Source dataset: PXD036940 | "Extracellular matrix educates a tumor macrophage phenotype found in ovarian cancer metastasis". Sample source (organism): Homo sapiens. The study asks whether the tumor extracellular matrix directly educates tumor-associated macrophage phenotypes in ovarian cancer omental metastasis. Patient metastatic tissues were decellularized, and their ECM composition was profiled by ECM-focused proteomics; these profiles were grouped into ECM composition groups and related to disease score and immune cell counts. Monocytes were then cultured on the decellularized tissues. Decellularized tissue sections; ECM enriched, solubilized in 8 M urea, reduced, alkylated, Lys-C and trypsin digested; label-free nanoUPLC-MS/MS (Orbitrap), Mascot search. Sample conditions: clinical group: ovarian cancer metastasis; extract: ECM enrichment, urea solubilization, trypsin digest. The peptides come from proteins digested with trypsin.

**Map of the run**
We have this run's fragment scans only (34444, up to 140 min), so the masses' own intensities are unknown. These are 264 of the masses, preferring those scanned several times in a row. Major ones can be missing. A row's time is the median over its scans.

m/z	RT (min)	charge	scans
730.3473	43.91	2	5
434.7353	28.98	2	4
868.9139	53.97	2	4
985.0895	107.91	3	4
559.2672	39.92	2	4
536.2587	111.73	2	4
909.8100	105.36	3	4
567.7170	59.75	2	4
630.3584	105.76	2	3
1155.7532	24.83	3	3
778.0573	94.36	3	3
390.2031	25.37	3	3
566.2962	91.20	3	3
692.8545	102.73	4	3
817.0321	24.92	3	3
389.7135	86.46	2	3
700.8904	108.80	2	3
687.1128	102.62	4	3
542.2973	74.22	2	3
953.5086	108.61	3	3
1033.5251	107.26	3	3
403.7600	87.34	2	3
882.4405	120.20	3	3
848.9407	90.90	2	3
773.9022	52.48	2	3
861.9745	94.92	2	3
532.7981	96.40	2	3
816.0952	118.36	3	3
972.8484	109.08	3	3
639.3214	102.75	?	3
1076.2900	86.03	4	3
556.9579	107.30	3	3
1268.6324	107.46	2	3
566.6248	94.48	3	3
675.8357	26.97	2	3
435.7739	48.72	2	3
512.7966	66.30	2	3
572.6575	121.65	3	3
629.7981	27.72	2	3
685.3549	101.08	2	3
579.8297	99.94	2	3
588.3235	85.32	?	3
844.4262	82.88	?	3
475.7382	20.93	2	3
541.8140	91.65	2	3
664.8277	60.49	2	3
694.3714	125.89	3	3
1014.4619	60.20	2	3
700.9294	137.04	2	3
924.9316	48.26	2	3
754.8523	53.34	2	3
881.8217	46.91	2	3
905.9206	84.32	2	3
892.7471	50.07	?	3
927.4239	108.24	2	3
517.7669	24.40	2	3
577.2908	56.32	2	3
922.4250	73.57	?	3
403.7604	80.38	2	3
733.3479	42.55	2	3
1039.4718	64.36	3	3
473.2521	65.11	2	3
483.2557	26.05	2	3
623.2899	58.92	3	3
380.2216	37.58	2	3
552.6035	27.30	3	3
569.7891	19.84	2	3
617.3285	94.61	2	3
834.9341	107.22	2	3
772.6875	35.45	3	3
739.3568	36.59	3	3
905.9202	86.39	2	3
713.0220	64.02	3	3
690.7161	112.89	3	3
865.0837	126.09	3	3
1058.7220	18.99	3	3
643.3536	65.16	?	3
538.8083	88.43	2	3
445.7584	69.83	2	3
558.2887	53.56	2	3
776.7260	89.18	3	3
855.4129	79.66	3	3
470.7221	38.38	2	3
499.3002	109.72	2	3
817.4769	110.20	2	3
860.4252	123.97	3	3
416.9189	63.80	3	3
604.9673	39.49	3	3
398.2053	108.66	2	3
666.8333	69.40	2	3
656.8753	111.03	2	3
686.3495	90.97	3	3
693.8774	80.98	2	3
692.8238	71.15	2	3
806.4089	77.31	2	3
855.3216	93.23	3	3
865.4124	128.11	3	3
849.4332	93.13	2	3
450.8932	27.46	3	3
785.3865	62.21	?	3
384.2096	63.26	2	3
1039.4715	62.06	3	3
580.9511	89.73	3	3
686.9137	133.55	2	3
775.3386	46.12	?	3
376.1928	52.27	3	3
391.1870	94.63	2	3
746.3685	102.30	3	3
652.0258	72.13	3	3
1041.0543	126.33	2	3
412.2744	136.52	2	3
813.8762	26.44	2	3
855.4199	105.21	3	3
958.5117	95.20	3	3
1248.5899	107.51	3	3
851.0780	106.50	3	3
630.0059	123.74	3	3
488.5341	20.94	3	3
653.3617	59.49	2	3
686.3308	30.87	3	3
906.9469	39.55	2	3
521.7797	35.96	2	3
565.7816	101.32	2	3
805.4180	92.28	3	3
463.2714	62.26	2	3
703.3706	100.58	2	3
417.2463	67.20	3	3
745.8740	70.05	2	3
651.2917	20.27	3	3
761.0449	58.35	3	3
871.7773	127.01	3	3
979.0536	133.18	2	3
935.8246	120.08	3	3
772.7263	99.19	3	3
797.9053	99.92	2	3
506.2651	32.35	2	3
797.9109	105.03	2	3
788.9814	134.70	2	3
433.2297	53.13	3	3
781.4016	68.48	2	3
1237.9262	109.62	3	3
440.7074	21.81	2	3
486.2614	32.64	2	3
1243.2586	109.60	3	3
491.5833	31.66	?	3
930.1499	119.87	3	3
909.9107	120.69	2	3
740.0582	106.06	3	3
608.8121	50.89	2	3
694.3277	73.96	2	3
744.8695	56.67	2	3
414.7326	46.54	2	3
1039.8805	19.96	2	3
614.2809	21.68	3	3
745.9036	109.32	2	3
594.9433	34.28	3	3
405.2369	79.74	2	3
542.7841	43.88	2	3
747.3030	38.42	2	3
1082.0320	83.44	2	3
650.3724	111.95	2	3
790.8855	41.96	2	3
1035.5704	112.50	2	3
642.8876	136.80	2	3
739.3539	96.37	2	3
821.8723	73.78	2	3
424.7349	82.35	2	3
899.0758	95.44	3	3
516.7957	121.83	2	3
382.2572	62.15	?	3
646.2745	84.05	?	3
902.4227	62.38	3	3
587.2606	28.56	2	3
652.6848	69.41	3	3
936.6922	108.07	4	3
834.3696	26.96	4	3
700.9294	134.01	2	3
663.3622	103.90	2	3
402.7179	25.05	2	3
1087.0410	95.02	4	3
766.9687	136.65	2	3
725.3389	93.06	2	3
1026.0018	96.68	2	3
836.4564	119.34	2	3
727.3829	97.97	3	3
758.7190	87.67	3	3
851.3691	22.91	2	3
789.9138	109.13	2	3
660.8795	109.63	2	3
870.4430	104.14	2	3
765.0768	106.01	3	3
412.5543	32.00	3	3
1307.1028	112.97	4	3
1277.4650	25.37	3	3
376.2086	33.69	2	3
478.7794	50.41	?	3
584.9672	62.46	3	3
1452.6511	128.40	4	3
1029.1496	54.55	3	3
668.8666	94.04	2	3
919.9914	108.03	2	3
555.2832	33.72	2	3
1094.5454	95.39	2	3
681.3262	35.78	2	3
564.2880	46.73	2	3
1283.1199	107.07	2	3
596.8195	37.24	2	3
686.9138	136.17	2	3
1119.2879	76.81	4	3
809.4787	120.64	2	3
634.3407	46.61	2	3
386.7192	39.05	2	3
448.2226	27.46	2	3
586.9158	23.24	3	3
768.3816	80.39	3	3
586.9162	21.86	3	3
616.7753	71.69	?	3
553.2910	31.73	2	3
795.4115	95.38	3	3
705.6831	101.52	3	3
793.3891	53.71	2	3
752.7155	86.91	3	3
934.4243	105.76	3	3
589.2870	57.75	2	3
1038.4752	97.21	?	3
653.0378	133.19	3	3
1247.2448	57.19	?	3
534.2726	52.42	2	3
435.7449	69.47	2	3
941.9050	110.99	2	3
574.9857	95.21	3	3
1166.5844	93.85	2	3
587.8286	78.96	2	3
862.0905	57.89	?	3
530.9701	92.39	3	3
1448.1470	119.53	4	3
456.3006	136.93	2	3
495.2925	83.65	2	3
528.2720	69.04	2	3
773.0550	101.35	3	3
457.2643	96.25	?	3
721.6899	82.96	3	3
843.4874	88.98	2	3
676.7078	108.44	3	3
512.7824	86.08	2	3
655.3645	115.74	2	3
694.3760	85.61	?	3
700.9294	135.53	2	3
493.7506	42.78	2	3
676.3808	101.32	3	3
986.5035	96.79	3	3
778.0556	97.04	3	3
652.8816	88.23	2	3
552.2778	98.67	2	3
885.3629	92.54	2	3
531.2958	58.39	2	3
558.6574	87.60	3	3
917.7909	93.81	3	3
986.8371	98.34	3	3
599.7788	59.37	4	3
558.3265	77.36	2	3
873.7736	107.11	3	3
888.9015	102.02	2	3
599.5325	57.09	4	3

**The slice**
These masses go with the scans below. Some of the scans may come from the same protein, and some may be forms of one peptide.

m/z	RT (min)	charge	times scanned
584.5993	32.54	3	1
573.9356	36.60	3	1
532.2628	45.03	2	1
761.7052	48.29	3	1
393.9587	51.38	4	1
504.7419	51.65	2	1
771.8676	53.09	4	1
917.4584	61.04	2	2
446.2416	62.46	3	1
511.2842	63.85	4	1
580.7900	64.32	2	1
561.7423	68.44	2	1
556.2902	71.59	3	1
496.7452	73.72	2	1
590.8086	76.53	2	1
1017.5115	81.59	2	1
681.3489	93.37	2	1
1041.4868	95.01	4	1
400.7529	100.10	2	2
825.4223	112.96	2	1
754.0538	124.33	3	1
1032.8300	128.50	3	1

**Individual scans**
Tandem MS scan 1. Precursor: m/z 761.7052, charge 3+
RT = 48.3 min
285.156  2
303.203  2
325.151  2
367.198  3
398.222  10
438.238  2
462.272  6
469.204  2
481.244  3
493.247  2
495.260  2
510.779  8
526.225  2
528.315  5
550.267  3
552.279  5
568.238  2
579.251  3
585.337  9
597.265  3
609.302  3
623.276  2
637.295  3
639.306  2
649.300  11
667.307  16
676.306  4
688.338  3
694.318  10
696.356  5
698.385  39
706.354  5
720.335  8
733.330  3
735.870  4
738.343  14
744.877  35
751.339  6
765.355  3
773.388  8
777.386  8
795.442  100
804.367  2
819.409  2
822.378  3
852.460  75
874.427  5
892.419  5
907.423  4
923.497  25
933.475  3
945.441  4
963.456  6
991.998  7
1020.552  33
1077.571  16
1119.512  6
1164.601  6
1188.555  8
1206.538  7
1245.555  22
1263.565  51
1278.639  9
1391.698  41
Assigned peaks:
y8	795.442
y9	852.460
b16	1263.565
y16	1391.698
y7	698.385
y17++	744.877
y11	1020.552
y10	923.497
b16-H2O	1245.555
y12	1077.571
b8	667.307
b9	738.343
b8-H2O	649.300
y8++	398.222
y6	585.337
y15	1278.639
y11++	510.779
b9-H2O	720.335
y18++	773.388
b15	1206.538
y23++	991.998
y13	1164.601
b14	1119.512
int P(ox)GPQGV	552.279
b11	892.419
y5	528.315
y16++	696.356
y17-H2O++	735.870
int PP(ox)GPQG	550.267
int PP(ox)GV	367.198
int PP(ox)GGSG	469.204
int PP(ox)GVA	438.238
int QGV	285.156
int PP(ox)GVAG	495.260
b7	568.238
int GGPP(ox)	325.151
y3	303.203
Sequence: GEGGPP(ox)GVAGPP(ox)GGSGPAGPP(ox)GPQGVK
Certainty: 70%
Protein: Collagen alpha-1(III) chain (COL3A1, P02461), if the peptide is right

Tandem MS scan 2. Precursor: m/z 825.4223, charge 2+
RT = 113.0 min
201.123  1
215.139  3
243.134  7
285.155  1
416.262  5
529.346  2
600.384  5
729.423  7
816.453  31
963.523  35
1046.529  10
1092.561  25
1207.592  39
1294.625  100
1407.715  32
Assigned peaks:
y12	1294.625
y11	1207.592
y9	963.523
y13	1407.715
y8	816.453
y10	1092.561
b2	243.134
y7	729.423
y6	600.384
y4	416.262
a2	215.139
y5	529.346
int IS	201.123
Sequence: LEISDEFSEAIGALR
Certainty: 99%
Protein: EH domain-containing protein 2 (EHD2, Q9NZN4)

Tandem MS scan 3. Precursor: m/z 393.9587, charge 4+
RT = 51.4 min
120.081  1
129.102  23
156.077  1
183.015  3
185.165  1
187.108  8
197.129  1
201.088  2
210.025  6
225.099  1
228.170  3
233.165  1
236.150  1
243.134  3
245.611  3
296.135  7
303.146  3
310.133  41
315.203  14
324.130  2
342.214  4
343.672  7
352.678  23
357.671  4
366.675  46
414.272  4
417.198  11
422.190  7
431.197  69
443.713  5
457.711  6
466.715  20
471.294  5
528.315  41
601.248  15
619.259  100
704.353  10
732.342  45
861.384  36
Assigned peaks:
b6	619.259
b8++	431.197
b7++	366.675
b7	732.342
b6++	310.133
y6	528.315
b8	861.384
b9++	466.715
b6-H2O	601.248
y3	315.203
a7	704.353
y2	187.108
int SHA	296.135
b8-H2O++	422.190
b9-H2O++	457.711
y5	471.294
int GGVK	342.214
y4	414.272
b7-H2O++	357.671
int EL	243.134
b5++	245.611
int VK	228.170
int EA	201.088
b2	225.099
y5++	236.150
Sequence: HSHAGELEALGGVKPA
Certainty: 99%
Protein: Band 3 anion transport protein (SLC4A1, P02730)

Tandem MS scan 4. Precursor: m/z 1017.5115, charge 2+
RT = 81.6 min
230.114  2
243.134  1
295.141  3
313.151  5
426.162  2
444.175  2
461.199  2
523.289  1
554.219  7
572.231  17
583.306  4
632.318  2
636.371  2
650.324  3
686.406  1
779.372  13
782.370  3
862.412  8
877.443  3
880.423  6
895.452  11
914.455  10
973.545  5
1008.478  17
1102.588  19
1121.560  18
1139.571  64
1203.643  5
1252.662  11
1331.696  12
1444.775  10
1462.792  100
Assigned peaks:
y13	1462.792
y10	1139.571
y10-H2O	1121.560
b6	572.231
y11	1252.662
b9	895.452
y8	914.455
y13-H2O	1444.775
b6-H2O	554.219
int PSQ	313.151
b9-H2O	877.443
int PQHSSL	650.324
b8	782.370
int PSQ-H2O	295.141
int PSQPLL	636.371
b5	444.175
int TQ	230.114
b5-H2O	426.162
y2-NH3	243.134
int PSQPL	523.289
Sequence: SGDPSQPLLPQHSSLETQL
Certainty: 90%
Protein: Band 3 anion transport protein (SLC4A1, P02730)

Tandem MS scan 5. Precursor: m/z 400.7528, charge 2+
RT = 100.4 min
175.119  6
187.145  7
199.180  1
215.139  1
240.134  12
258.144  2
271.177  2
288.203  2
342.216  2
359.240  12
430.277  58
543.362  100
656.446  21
Assigned peaks:
y5	543.362
y4	430.277
y6	656.446
b3-H2O	240.134
y3	359.240
y1	175.119
y3-NH3	342.216
b3	258.144
y2-NH3	271.177
y2	288.203
Sequence: GSILAAIR
Certainty: 99%
Protein: Triokinase/FMN cyclase (TKFC, Q3LXA3)

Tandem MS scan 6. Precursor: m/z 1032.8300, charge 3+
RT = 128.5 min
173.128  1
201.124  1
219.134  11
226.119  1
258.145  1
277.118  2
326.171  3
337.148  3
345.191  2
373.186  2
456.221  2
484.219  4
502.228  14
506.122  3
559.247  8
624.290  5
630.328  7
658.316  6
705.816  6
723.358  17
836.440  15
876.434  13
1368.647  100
Assigned peaks:
b13	1368.647
b7	723.358
b8	836.440
int PGAFE	502.228
y9	876.434
y2	219.134
int PGAFEG	559.247
b6	624.290
int PLD	326.171
int PGAF	373.186
int FE	277.118
int PGA	226.119
y2-H2O	201.124
int GVT	258.145
Sequence: GMNALHVLEMSANPLDNNGIEPGAFEGVTV
Certainty: 60%
Protein: Asporin (ASPN, Q9BXN1), if the peptide is right

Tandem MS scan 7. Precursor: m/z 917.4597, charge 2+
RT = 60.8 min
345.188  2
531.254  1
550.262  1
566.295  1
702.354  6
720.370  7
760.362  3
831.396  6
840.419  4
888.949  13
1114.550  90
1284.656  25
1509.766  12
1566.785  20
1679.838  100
Assigned peaks:
y18	1679.838
y12	1114.550
y14	1284.656
y17	1566.785
y19++	888.949
y16	1509.766
b8	720.370
b8-H2O	702.354
y9	831.396
y18++	840.419
y8	760.362
y3	345.188
y5	531.254
b6	550.262
int P(ox)GPQGL	566.295
Sequence: GPP(ox)GPQGLP(ox)GLAGTAGEP(ox)GR
Certainty: 75%
Protein: Collagen alpha-1(III) chain (COL3A1, P02461), if the peptide is right

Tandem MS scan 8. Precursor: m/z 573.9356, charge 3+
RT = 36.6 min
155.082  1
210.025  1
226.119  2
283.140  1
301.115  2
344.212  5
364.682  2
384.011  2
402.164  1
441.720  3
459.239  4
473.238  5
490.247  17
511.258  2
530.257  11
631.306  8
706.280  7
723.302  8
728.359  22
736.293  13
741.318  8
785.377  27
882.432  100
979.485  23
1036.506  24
Assigned peaks:
y10	882.432
y9	785.377
y12	1036.506
y11	979.485
y8	728.359
y11++	490.247
y6	530.257
y7	631.306
b8	741.318
b8-H2O	723.302
y5	473.238
y10++	441.720
b3	301.115
y8++	364.682
int PQ	226.119
int GPQ	283.140
b4	402.164
int GP	155.082
Sequence: NGETGPQGPPGPTGPGGDK
Certainty: 99%
Protein: Collagen alpha-1(III) chain (COL3A1, P02461)

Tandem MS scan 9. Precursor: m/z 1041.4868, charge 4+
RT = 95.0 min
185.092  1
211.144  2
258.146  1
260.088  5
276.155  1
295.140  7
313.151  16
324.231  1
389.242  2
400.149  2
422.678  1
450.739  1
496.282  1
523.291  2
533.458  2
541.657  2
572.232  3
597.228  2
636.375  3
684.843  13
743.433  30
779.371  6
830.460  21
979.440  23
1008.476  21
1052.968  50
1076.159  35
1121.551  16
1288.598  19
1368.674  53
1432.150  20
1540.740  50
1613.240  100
Assigned peaks: none made
Sequence: not identified

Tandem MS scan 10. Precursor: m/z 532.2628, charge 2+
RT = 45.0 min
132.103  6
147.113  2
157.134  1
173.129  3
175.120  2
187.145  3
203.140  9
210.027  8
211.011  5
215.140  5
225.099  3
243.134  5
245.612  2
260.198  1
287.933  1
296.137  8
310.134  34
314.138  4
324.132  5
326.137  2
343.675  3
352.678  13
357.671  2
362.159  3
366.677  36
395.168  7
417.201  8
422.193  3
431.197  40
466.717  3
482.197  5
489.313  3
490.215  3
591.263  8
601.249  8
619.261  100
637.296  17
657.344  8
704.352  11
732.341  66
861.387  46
Relative to scan 3, the neutral mass is about 509.29 Da lighter. Recurring here: scan 3's b5++, b6, b6++, b7, b7++, b8, b8++ and b9++.
Assigned peaks:
b6	619.261
b7	732.341
b8	861.387
b8++	431.197
b7++	366.677
b6++	310.134
a7	704.352
y2	203.140
int SHA	296.137
a6	591.263
b6-H2O	601.249
int HAGE	395.168
y1	132.103
int EL-CO	215.140
int EL	243.134
b5	490.215
b2	225.099
b9++	466.717
b8-H2O++	422.193
b3	362.159
b7-H2O++	357.671
b5++	245.612
Sequence: HSHAGELEAL
Certainty: 99%
Protein: Band 3 anion transport protein (SLC4A1, P02730)

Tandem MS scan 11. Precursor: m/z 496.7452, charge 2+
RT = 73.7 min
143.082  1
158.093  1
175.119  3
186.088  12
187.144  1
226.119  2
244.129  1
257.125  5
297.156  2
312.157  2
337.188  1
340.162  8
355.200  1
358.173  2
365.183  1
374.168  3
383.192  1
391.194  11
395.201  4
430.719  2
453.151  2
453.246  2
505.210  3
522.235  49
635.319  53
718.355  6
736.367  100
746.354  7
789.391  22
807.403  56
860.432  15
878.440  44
Assigned peaks:
y6	736.367
y7	807.403
y5	635.319
y4	522.235
y8	878.440
y7-H2O	789.391
y8-H2O	860.432
b2	186.088
y3	391.194
b4-H2O	340.162
y6-H2O	718.355
b3	257.125
y7-H2O++	395.201
y4-NH3	505.210
y1	175.119
y3-NH3	374.168
b4	358.173
y8-H2O++	430.719
b5-H2O	453.246
int AAT-H2O	226.119
int AA	143.082
a2	158.093
int AAT	244.129
Sequence: (carb)-AAATLMSER
Certainty: 85%
Protein: Band 3 anion transport protein (SLC4A1, P02730)

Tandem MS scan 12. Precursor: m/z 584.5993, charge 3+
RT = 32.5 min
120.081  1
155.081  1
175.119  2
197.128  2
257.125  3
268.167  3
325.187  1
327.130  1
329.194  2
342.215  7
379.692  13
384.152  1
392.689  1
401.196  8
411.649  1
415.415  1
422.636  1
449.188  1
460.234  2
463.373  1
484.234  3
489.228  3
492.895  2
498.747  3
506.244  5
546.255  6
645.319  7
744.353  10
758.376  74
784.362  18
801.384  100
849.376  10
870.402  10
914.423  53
Assigned peaks:
y9	801.384
y10	914.423
y9-NH3	784.362
y8	744.353
y9++	401.196
y6	546.255
y11++	506.244
y5	489.228
b4-H2O	384.152
int GP	155.081
Sequence: NGETGPQGPP(ox)GPTGP(ox)GGDK
Certainty: 40%
Protein: Collagen alpha-1(III) chain (COL3A1, P02461), if the peptide is right

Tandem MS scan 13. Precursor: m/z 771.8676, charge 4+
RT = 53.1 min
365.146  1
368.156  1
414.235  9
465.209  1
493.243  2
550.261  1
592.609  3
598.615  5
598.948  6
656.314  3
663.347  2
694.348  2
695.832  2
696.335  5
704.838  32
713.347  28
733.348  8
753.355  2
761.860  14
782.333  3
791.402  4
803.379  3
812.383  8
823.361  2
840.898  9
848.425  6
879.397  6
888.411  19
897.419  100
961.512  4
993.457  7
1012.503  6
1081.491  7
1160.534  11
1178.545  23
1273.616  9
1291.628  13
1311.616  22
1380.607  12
Assigned peaks:
y19++	897.419
y14++	704.838
y7	713.347
b13	1178.545
y13	1311.616
y19-H2O++	888.411
y16++	761.860
b14	1291.628
b13-H2O	1160.534
b14-H2O	1273.616
y4	414.235
y18++	840.898
y17++	812.383
y15++	733.348
b11	993.457
y19+++ iso1	598.948
y10	1012.503
y19+++	598.615
y13++	656.314
y17-H2O++	803.379
b9	823.361
y14-H2O++	695.832
int PP(ox)GPQ	493.243
int PP(ox)GPQG	550.261
Sequence: GDTGPP(ox)GPQGLQGLP(ox)GTGGPP(ox)GENGKP(ox)GEP(ox)GPK
Certainty: 30%
Protein: Collagen alpha-1(III) chain (COL3A1, P02461), if the peptide is right

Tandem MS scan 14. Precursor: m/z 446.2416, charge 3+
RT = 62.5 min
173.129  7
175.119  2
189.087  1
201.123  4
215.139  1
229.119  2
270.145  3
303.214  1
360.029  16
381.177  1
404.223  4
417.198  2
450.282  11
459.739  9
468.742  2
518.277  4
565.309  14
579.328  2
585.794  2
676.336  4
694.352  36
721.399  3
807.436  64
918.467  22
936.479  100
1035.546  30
Assigned peaks:
y7	936.479
y6	807.436
y5	694.352
y8	1035.546
y7-H2O	918.467
y4	565.309
y3	450.282
y7-H2O++	459.739
a2	173.129
y8++	518.277
y5-H2O	676.336
b2	201.123
y6++	404.223
y1	175.119
y7++	468.742
int STVE	417.198
int VE	229.119
int ST	189.087
y2	303.214
Sequence: ISTVELEDFKR
Certainty: 99%
Protein: Asporin (ASPN, Q9BXN1)

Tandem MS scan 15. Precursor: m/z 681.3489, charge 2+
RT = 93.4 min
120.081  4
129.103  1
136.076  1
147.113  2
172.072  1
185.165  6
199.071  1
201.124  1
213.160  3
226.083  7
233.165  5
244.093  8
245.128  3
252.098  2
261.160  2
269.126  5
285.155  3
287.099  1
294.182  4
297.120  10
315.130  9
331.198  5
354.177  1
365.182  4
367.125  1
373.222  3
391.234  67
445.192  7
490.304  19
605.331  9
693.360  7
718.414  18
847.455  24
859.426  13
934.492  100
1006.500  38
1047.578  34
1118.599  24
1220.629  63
Assigned peaks:
y8	934.492
y3	391.234
y9	1047.578
y7	847.455
y4	490.304
y6	718.414
b3-H2O	297.120
b3	315.130
y5	605.331
b2	244.093
int SELD	445.192
b2-H2O	226.083
y2	294.182
imm. F	120.081
int PF	245.128
y3-H2O	373.222
y1	147.113
int LS	201.124
y1-H2O	129.103
Sequence: ENALSELDVPFK
Certainty: 99%
Protein: Intermembrane lipid transfer protein VPS13C (VPS13C, Q709C8)

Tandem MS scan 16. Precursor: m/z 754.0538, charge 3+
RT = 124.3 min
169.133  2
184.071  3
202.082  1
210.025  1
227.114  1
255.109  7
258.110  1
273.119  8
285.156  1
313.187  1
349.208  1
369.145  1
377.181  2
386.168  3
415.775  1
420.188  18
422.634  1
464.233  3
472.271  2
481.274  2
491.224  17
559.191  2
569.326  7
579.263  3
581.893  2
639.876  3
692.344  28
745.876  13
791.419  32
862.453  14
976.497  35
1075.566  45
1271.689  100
Assigned peaks:
y12	1271.689
y10	1075.566
y9	976.497
y7	791.419
y6	692.344
b4	420.188
b5	491.224
y8	862.453
b3	273.119
b3-H2O	255.109
y5	579.263
int QEQ	386.168
y4	464.233
b2-H2O	184.071
int PVVNA	481.274
int SAFA	377.181
y3	349.208
int QE	258.110
int ALQ	313.187
int VNA	285.156
b2	202.082
Sequence: (carb)-ASAFALQEQPVVNAVIDDTTK
Certainty: 90%
Protein: Dihydrolipoyllysine-residue succinyltransferase component of 2-oxoglutarate dehydrogenase complex, mitochondrial (DLST, P36957)

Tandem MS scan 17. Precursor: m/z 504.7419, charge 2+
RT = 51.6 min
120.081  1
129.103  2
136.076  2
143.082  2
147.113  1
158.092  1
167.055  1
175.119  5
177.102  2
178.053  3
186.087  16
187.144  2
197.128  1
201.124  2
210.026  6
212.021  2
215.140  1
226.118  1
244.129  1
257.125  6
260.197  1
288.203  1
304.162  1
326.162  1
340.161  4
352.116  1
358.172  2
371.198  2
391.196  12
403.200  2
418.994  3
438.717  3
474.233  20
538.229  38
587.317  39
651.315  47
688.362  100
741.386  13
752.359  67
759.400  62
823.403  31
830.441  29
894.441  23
Relative to scan 11, this peptide measures about 15.99 Da heavier. Recurring here: that scan's b2, b3, b4, y1 and y3. Shifted by that mass: that scan's y4 to 538.229, y5 to 651.315, y6 to 752.359, y7 to 823.403, y8 to 894.441.
Assigned peaks:
y6-CH4SO	688.362
y6	752.359
y7-CH4SO	759.400
y5	651.315
y5-CH4SO	587.317
y4	538.229
y7	823.403
y8-CH4SO	830.441
y8	894.441
y4-CH4SO	474.233
b2	186.087
y3	391.196
b3	257.125
y1	175.119
b4-H2O	340.161
y8-H2O++	438.717
b4	358.172
int AA	143.082
y7-H2O++	403.200
int TL-CO	187.144
y2	304.162
a2	158.092
int TL-H2O	197.128
int AAT	244.129
int TL	215.140
y5++	326.162
int AAT-H2O	226.118
Sequence: (carb)-AAATLM(ox)SER
Certainty: 85%
Protein: Band 3 anion transport protein (SLC4A1, P02730)

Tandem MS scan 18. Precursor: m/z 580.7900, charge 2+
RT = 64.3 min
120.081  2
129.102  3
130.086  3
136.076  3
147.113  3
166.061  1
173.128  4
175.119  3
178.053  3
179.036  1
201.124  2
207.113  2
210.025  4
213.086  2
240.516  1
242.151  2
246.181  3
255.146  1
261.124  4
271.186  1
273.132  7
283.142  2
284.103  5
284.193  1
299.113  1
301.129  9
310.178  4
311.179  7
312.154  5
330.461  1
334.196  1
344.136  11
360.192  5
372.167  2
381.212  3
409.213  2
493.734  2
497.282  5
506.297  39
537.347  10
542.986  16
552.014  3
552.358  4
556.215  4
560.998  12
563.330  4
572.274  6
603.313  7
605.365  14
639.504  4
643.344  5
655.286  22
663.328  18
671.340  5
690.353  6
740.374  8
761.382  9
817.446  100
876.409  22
Assigned peaks:
y7	817.446
y4	506.297
b5	655.286
y5	605.365
b2	344.136
precursor-NH3++	572.274
int VPY	360.192
int PDVPYV	671.340
int PDV	312.154
int PY	261.124
b4	556.215
y1	147.113
y1-H2O	129.102
y2	246.181
y1-NH3	130.086
imm. Y	136.076
int PD	213.086
Sequence: (carb)-YHPDVPYVK
Certainty: 90%
Protein: Band 3 anion transport protein (SLC4A1, P02730)

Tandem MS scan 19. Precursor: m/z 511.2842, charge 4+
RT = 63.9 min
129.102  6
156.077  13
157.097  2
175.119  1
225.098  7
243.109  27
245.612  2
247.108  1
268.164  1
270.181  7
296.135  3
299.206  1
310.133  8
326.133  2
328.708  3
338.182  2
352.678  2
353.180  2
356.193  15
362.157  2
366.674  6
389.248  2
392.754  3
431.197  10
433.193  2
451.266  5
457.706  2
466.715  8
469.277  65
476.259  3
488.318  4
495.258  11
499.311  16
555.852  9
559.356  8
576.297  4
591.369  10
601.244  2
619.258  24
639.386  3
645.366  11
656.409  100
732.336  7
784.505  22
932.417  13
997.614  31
Relative to scan 3, the neutral mass is about 469.30 Da heavier. Shared peaks include scan 3's b2, b5++, b6, b6++, b7, b7++, b8++ and b9++. Shifted by that mass: scan 3's y2 to 656.409 (y6 here), y3 to 784.505 (y7 here), y6 to 997.614 (y10 here).
Assigned peaks:
y6	656.409
y10	997.614
b6	619.258
y7	784.505
y10++	499.311
b9	932.417
b15+++	495.258
y12++	591.369
b8++	431.197
y11++	555.852
b6++	310.133
b9++	466.715
y5	559.356
b7	732.336
b2	225.098
int GV-CO	129.102
b7++	366.674
y4	488.318
y6-NH3	639.386
int SHA	296.135
y7++	392.754
y6++	328.708
b4	433.193
b6-H2O	601.244
b3	362.157
y3	389.248
int GV	157.097
b5++	245.612
b9-H2O++	457.706
y1	175.119
int PAV	268.164
Sequence: HSHAGELEALGGVKPAVLTR
Certainty: 99%
Protein: Band 3 anion transport protein (SLC4A1, P02730)

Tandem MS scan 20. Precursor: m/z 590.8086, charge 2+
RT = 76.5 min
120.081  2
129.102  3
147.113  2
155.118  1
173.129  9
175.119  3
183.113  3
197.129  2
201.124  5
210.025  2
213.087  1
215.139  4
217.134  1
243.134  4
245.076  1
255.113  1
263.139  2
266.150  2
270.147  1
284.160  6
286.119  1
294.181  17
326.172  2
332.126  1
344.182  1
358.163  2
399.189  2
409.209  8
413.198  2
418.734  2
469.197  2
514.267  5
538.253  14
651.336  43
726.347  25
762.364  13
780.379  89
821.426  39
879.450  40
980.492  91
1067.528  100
Relative to scan 14, this peptide measures about 156.10 Da lighter. The peaks in common include that scan's b2. Moved by the same mass: that scan's y2 to 147.113 (y1 here), y3 to 294.181 (y2 here), y4 to 409.209 (y3 here), y5 to 538.253 (y4 here), y6 to 651.336 (y5 here).
Assigned peaks:
y9	1067.528
y8	980.492
y6	780.379
y5	651.336
y7	879.450
y2	294.181
y4	538.253
y6-H2O	762.364
a2	173.129
y3	409.209
b3-H2O	284.160
b2	201.124
int EL-CO	215.139
int EL	243.134
b2-H2O	183.113
y1-H2O	129.102
y5++	326.172
int LED	358.163
y1	147.113
imm. F	120.081
int ED	245.076
Sequence: ISTVELEDFK
Certainty: 99%
Protein: Asporin (ASPN, Q9BXN1)

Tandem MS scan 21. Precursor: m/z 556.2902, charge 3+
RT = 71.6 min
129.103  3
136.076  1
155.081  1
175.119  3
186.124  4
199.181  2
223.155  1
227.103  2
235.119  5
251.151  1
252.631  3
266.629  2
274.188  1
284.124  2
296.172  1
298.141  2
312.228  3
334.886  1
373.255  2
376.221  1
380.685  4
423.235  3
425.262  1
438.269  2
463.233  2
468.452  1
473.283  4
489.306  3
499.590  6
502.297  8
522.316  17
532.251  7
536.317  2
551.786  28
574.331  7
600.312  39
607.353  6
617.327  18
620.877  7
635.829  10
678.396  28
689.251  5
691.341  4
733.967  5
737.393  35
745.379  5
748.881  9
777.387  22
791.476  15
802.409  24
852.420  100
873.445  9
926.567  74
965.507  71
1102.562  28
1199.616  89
Assigned peaks:
y7	852.420
y10	1199.616
y8	965.507
y10++	600.312
y6	737.393
y9++	551.786
y9	1102.562
y14++	777.387
y11++	635.829
y13++	748.881
y5	574.331
int PEAPH	532.251
y13+++	499.590
int PH	235.119
y12-H2O++	691.341
y4	473.283
y1	175.119
int GPE	284.124
int PEA	298.141
int PE	227.103
int PHID	463.233
imm. Y	136.076
int HI	251.151
int HI-CO	223.155
int GP	155.081
Sequence: LGPEAPHIDYTQLGR
Certainty: 99%
Protein: Band 3 anion transport protein (SLC4A1, P02730)

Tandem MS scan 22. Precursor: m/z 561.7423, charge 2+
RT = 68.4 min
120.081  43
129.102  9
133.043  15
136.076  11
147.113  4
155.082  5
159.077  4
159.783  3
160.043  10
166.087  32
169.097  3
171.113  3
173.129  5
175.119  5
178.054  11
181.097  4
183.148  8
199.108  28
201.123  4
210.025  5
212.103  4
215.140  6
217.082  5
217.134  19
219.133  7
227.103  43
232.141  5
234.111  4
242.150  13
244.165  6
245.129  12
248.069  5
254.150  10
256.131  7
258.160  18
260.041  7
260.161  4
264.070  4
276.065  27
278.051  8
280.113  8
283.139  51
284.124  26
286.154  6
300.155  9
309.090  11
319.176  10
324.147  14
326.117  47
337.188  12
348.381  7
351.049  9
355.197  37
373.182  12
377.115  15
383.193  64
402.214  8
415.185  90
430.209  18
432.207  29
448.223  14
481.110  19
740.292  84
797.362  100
Assigned peaks:
b8	797.362
int PTTD	415.185
y6	740.292
b4	383.193
y2	326.117
imm. F	120.081
a4	355.197
y1	166.087
int GPE	284.124
imm. C(cam)	133.043
int TDC(cam)	377.115
b3	254.150
a2	129.102
int PTT	300.155
Sequence: VGPEPTTDC(cam)F
Certainty: 45%
Protein: EH domain-containing protein 2 (EHD2, Q9NZN4), if the peptide is right

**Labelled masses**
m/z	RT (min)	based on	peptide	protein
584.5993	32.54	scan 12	NGETGPQGPP(ox)GPTGP(ox)GGDK (only a guess)	COL3A1, if the peptide is right
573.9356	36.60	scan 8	NGETGPQGPPGPTGPGGDK	COL3A1
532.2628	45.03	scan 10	HSHAGELEAL	SLC4A1
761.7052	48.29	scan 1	GEGGPP(ox)GVAGPP(ox)GGSGPAGPP(ox)GPQGVK (uncertain)	COL3A1, if the peptide is right
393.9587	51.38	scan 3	HSHAGELEALGGVKPA	SLC4A1
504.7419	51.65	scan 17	(carb)-AAATLM(ox)SER	SLC4A1
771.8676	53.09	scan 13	GDTGPP(ox)GPQGLQGLP(ox)GTGGPP(ox)GENGKP(ox)GEP(ox)GPK (only a guess)	COL3A1, if the peptide is right
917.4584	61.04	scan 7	GPP(ox)GPQGLP(ox)GLAGTAGEP(ox)GR (uncertain)	COL3A1, if the peptide is right
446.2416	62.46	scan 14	ISTVELEDFKR	ASPN
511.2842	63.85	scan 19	HSHAGELEALGGVKPAVLTR	SLC4A1
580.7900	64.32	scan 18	(carb)-YHPDVPYVK	SLC4A1
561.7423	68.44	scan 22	VGPEPTTDC(cam)F (only a guess)	EHD2, if the peptide is right
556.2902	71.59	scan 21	LGPEAPHIDYTQLGR	SLC4A1
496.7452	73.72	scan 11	(carb)-AAATLMSER	SLC4A1
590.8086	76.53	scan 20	ISTVELEDFK	ASPN
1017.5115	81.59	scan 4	SGDPSQPLLPQHSSLETQL	SLC4A1
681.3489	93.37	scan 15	ENALSELDVPFK	VPS13C
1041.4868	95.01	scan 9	no label	-
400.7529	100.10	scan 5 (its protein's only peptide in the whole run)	GSILAAIR	TKFC (rests on one peptide)
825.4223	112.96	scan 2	LEISDEFSEAIGALR	EHD2
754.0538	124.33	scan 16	(carb)-ASAFALQEQPVVNAVIDDTTK	DLST
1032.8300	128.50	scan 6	GMNALHVLEMSANPLDNNGIEPGAFEGVTV (uncertain)	ASPN, if the peptide is right

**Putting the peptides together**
- Scans 3, 4, 10, 11, 17, 18, 19 and 21: 7 peptides of Band 3 anion transport protein (SLC4A1, P02730). These scans cover residues 161-199, 269-292 and 818-826 of its 911 residues.
- Scans 14 and 20: 2 peptides of Asporin (ASPN, Q9BXN1). These scans cover residues 253-263 of its 380 residues. Scan 6 may belong here too.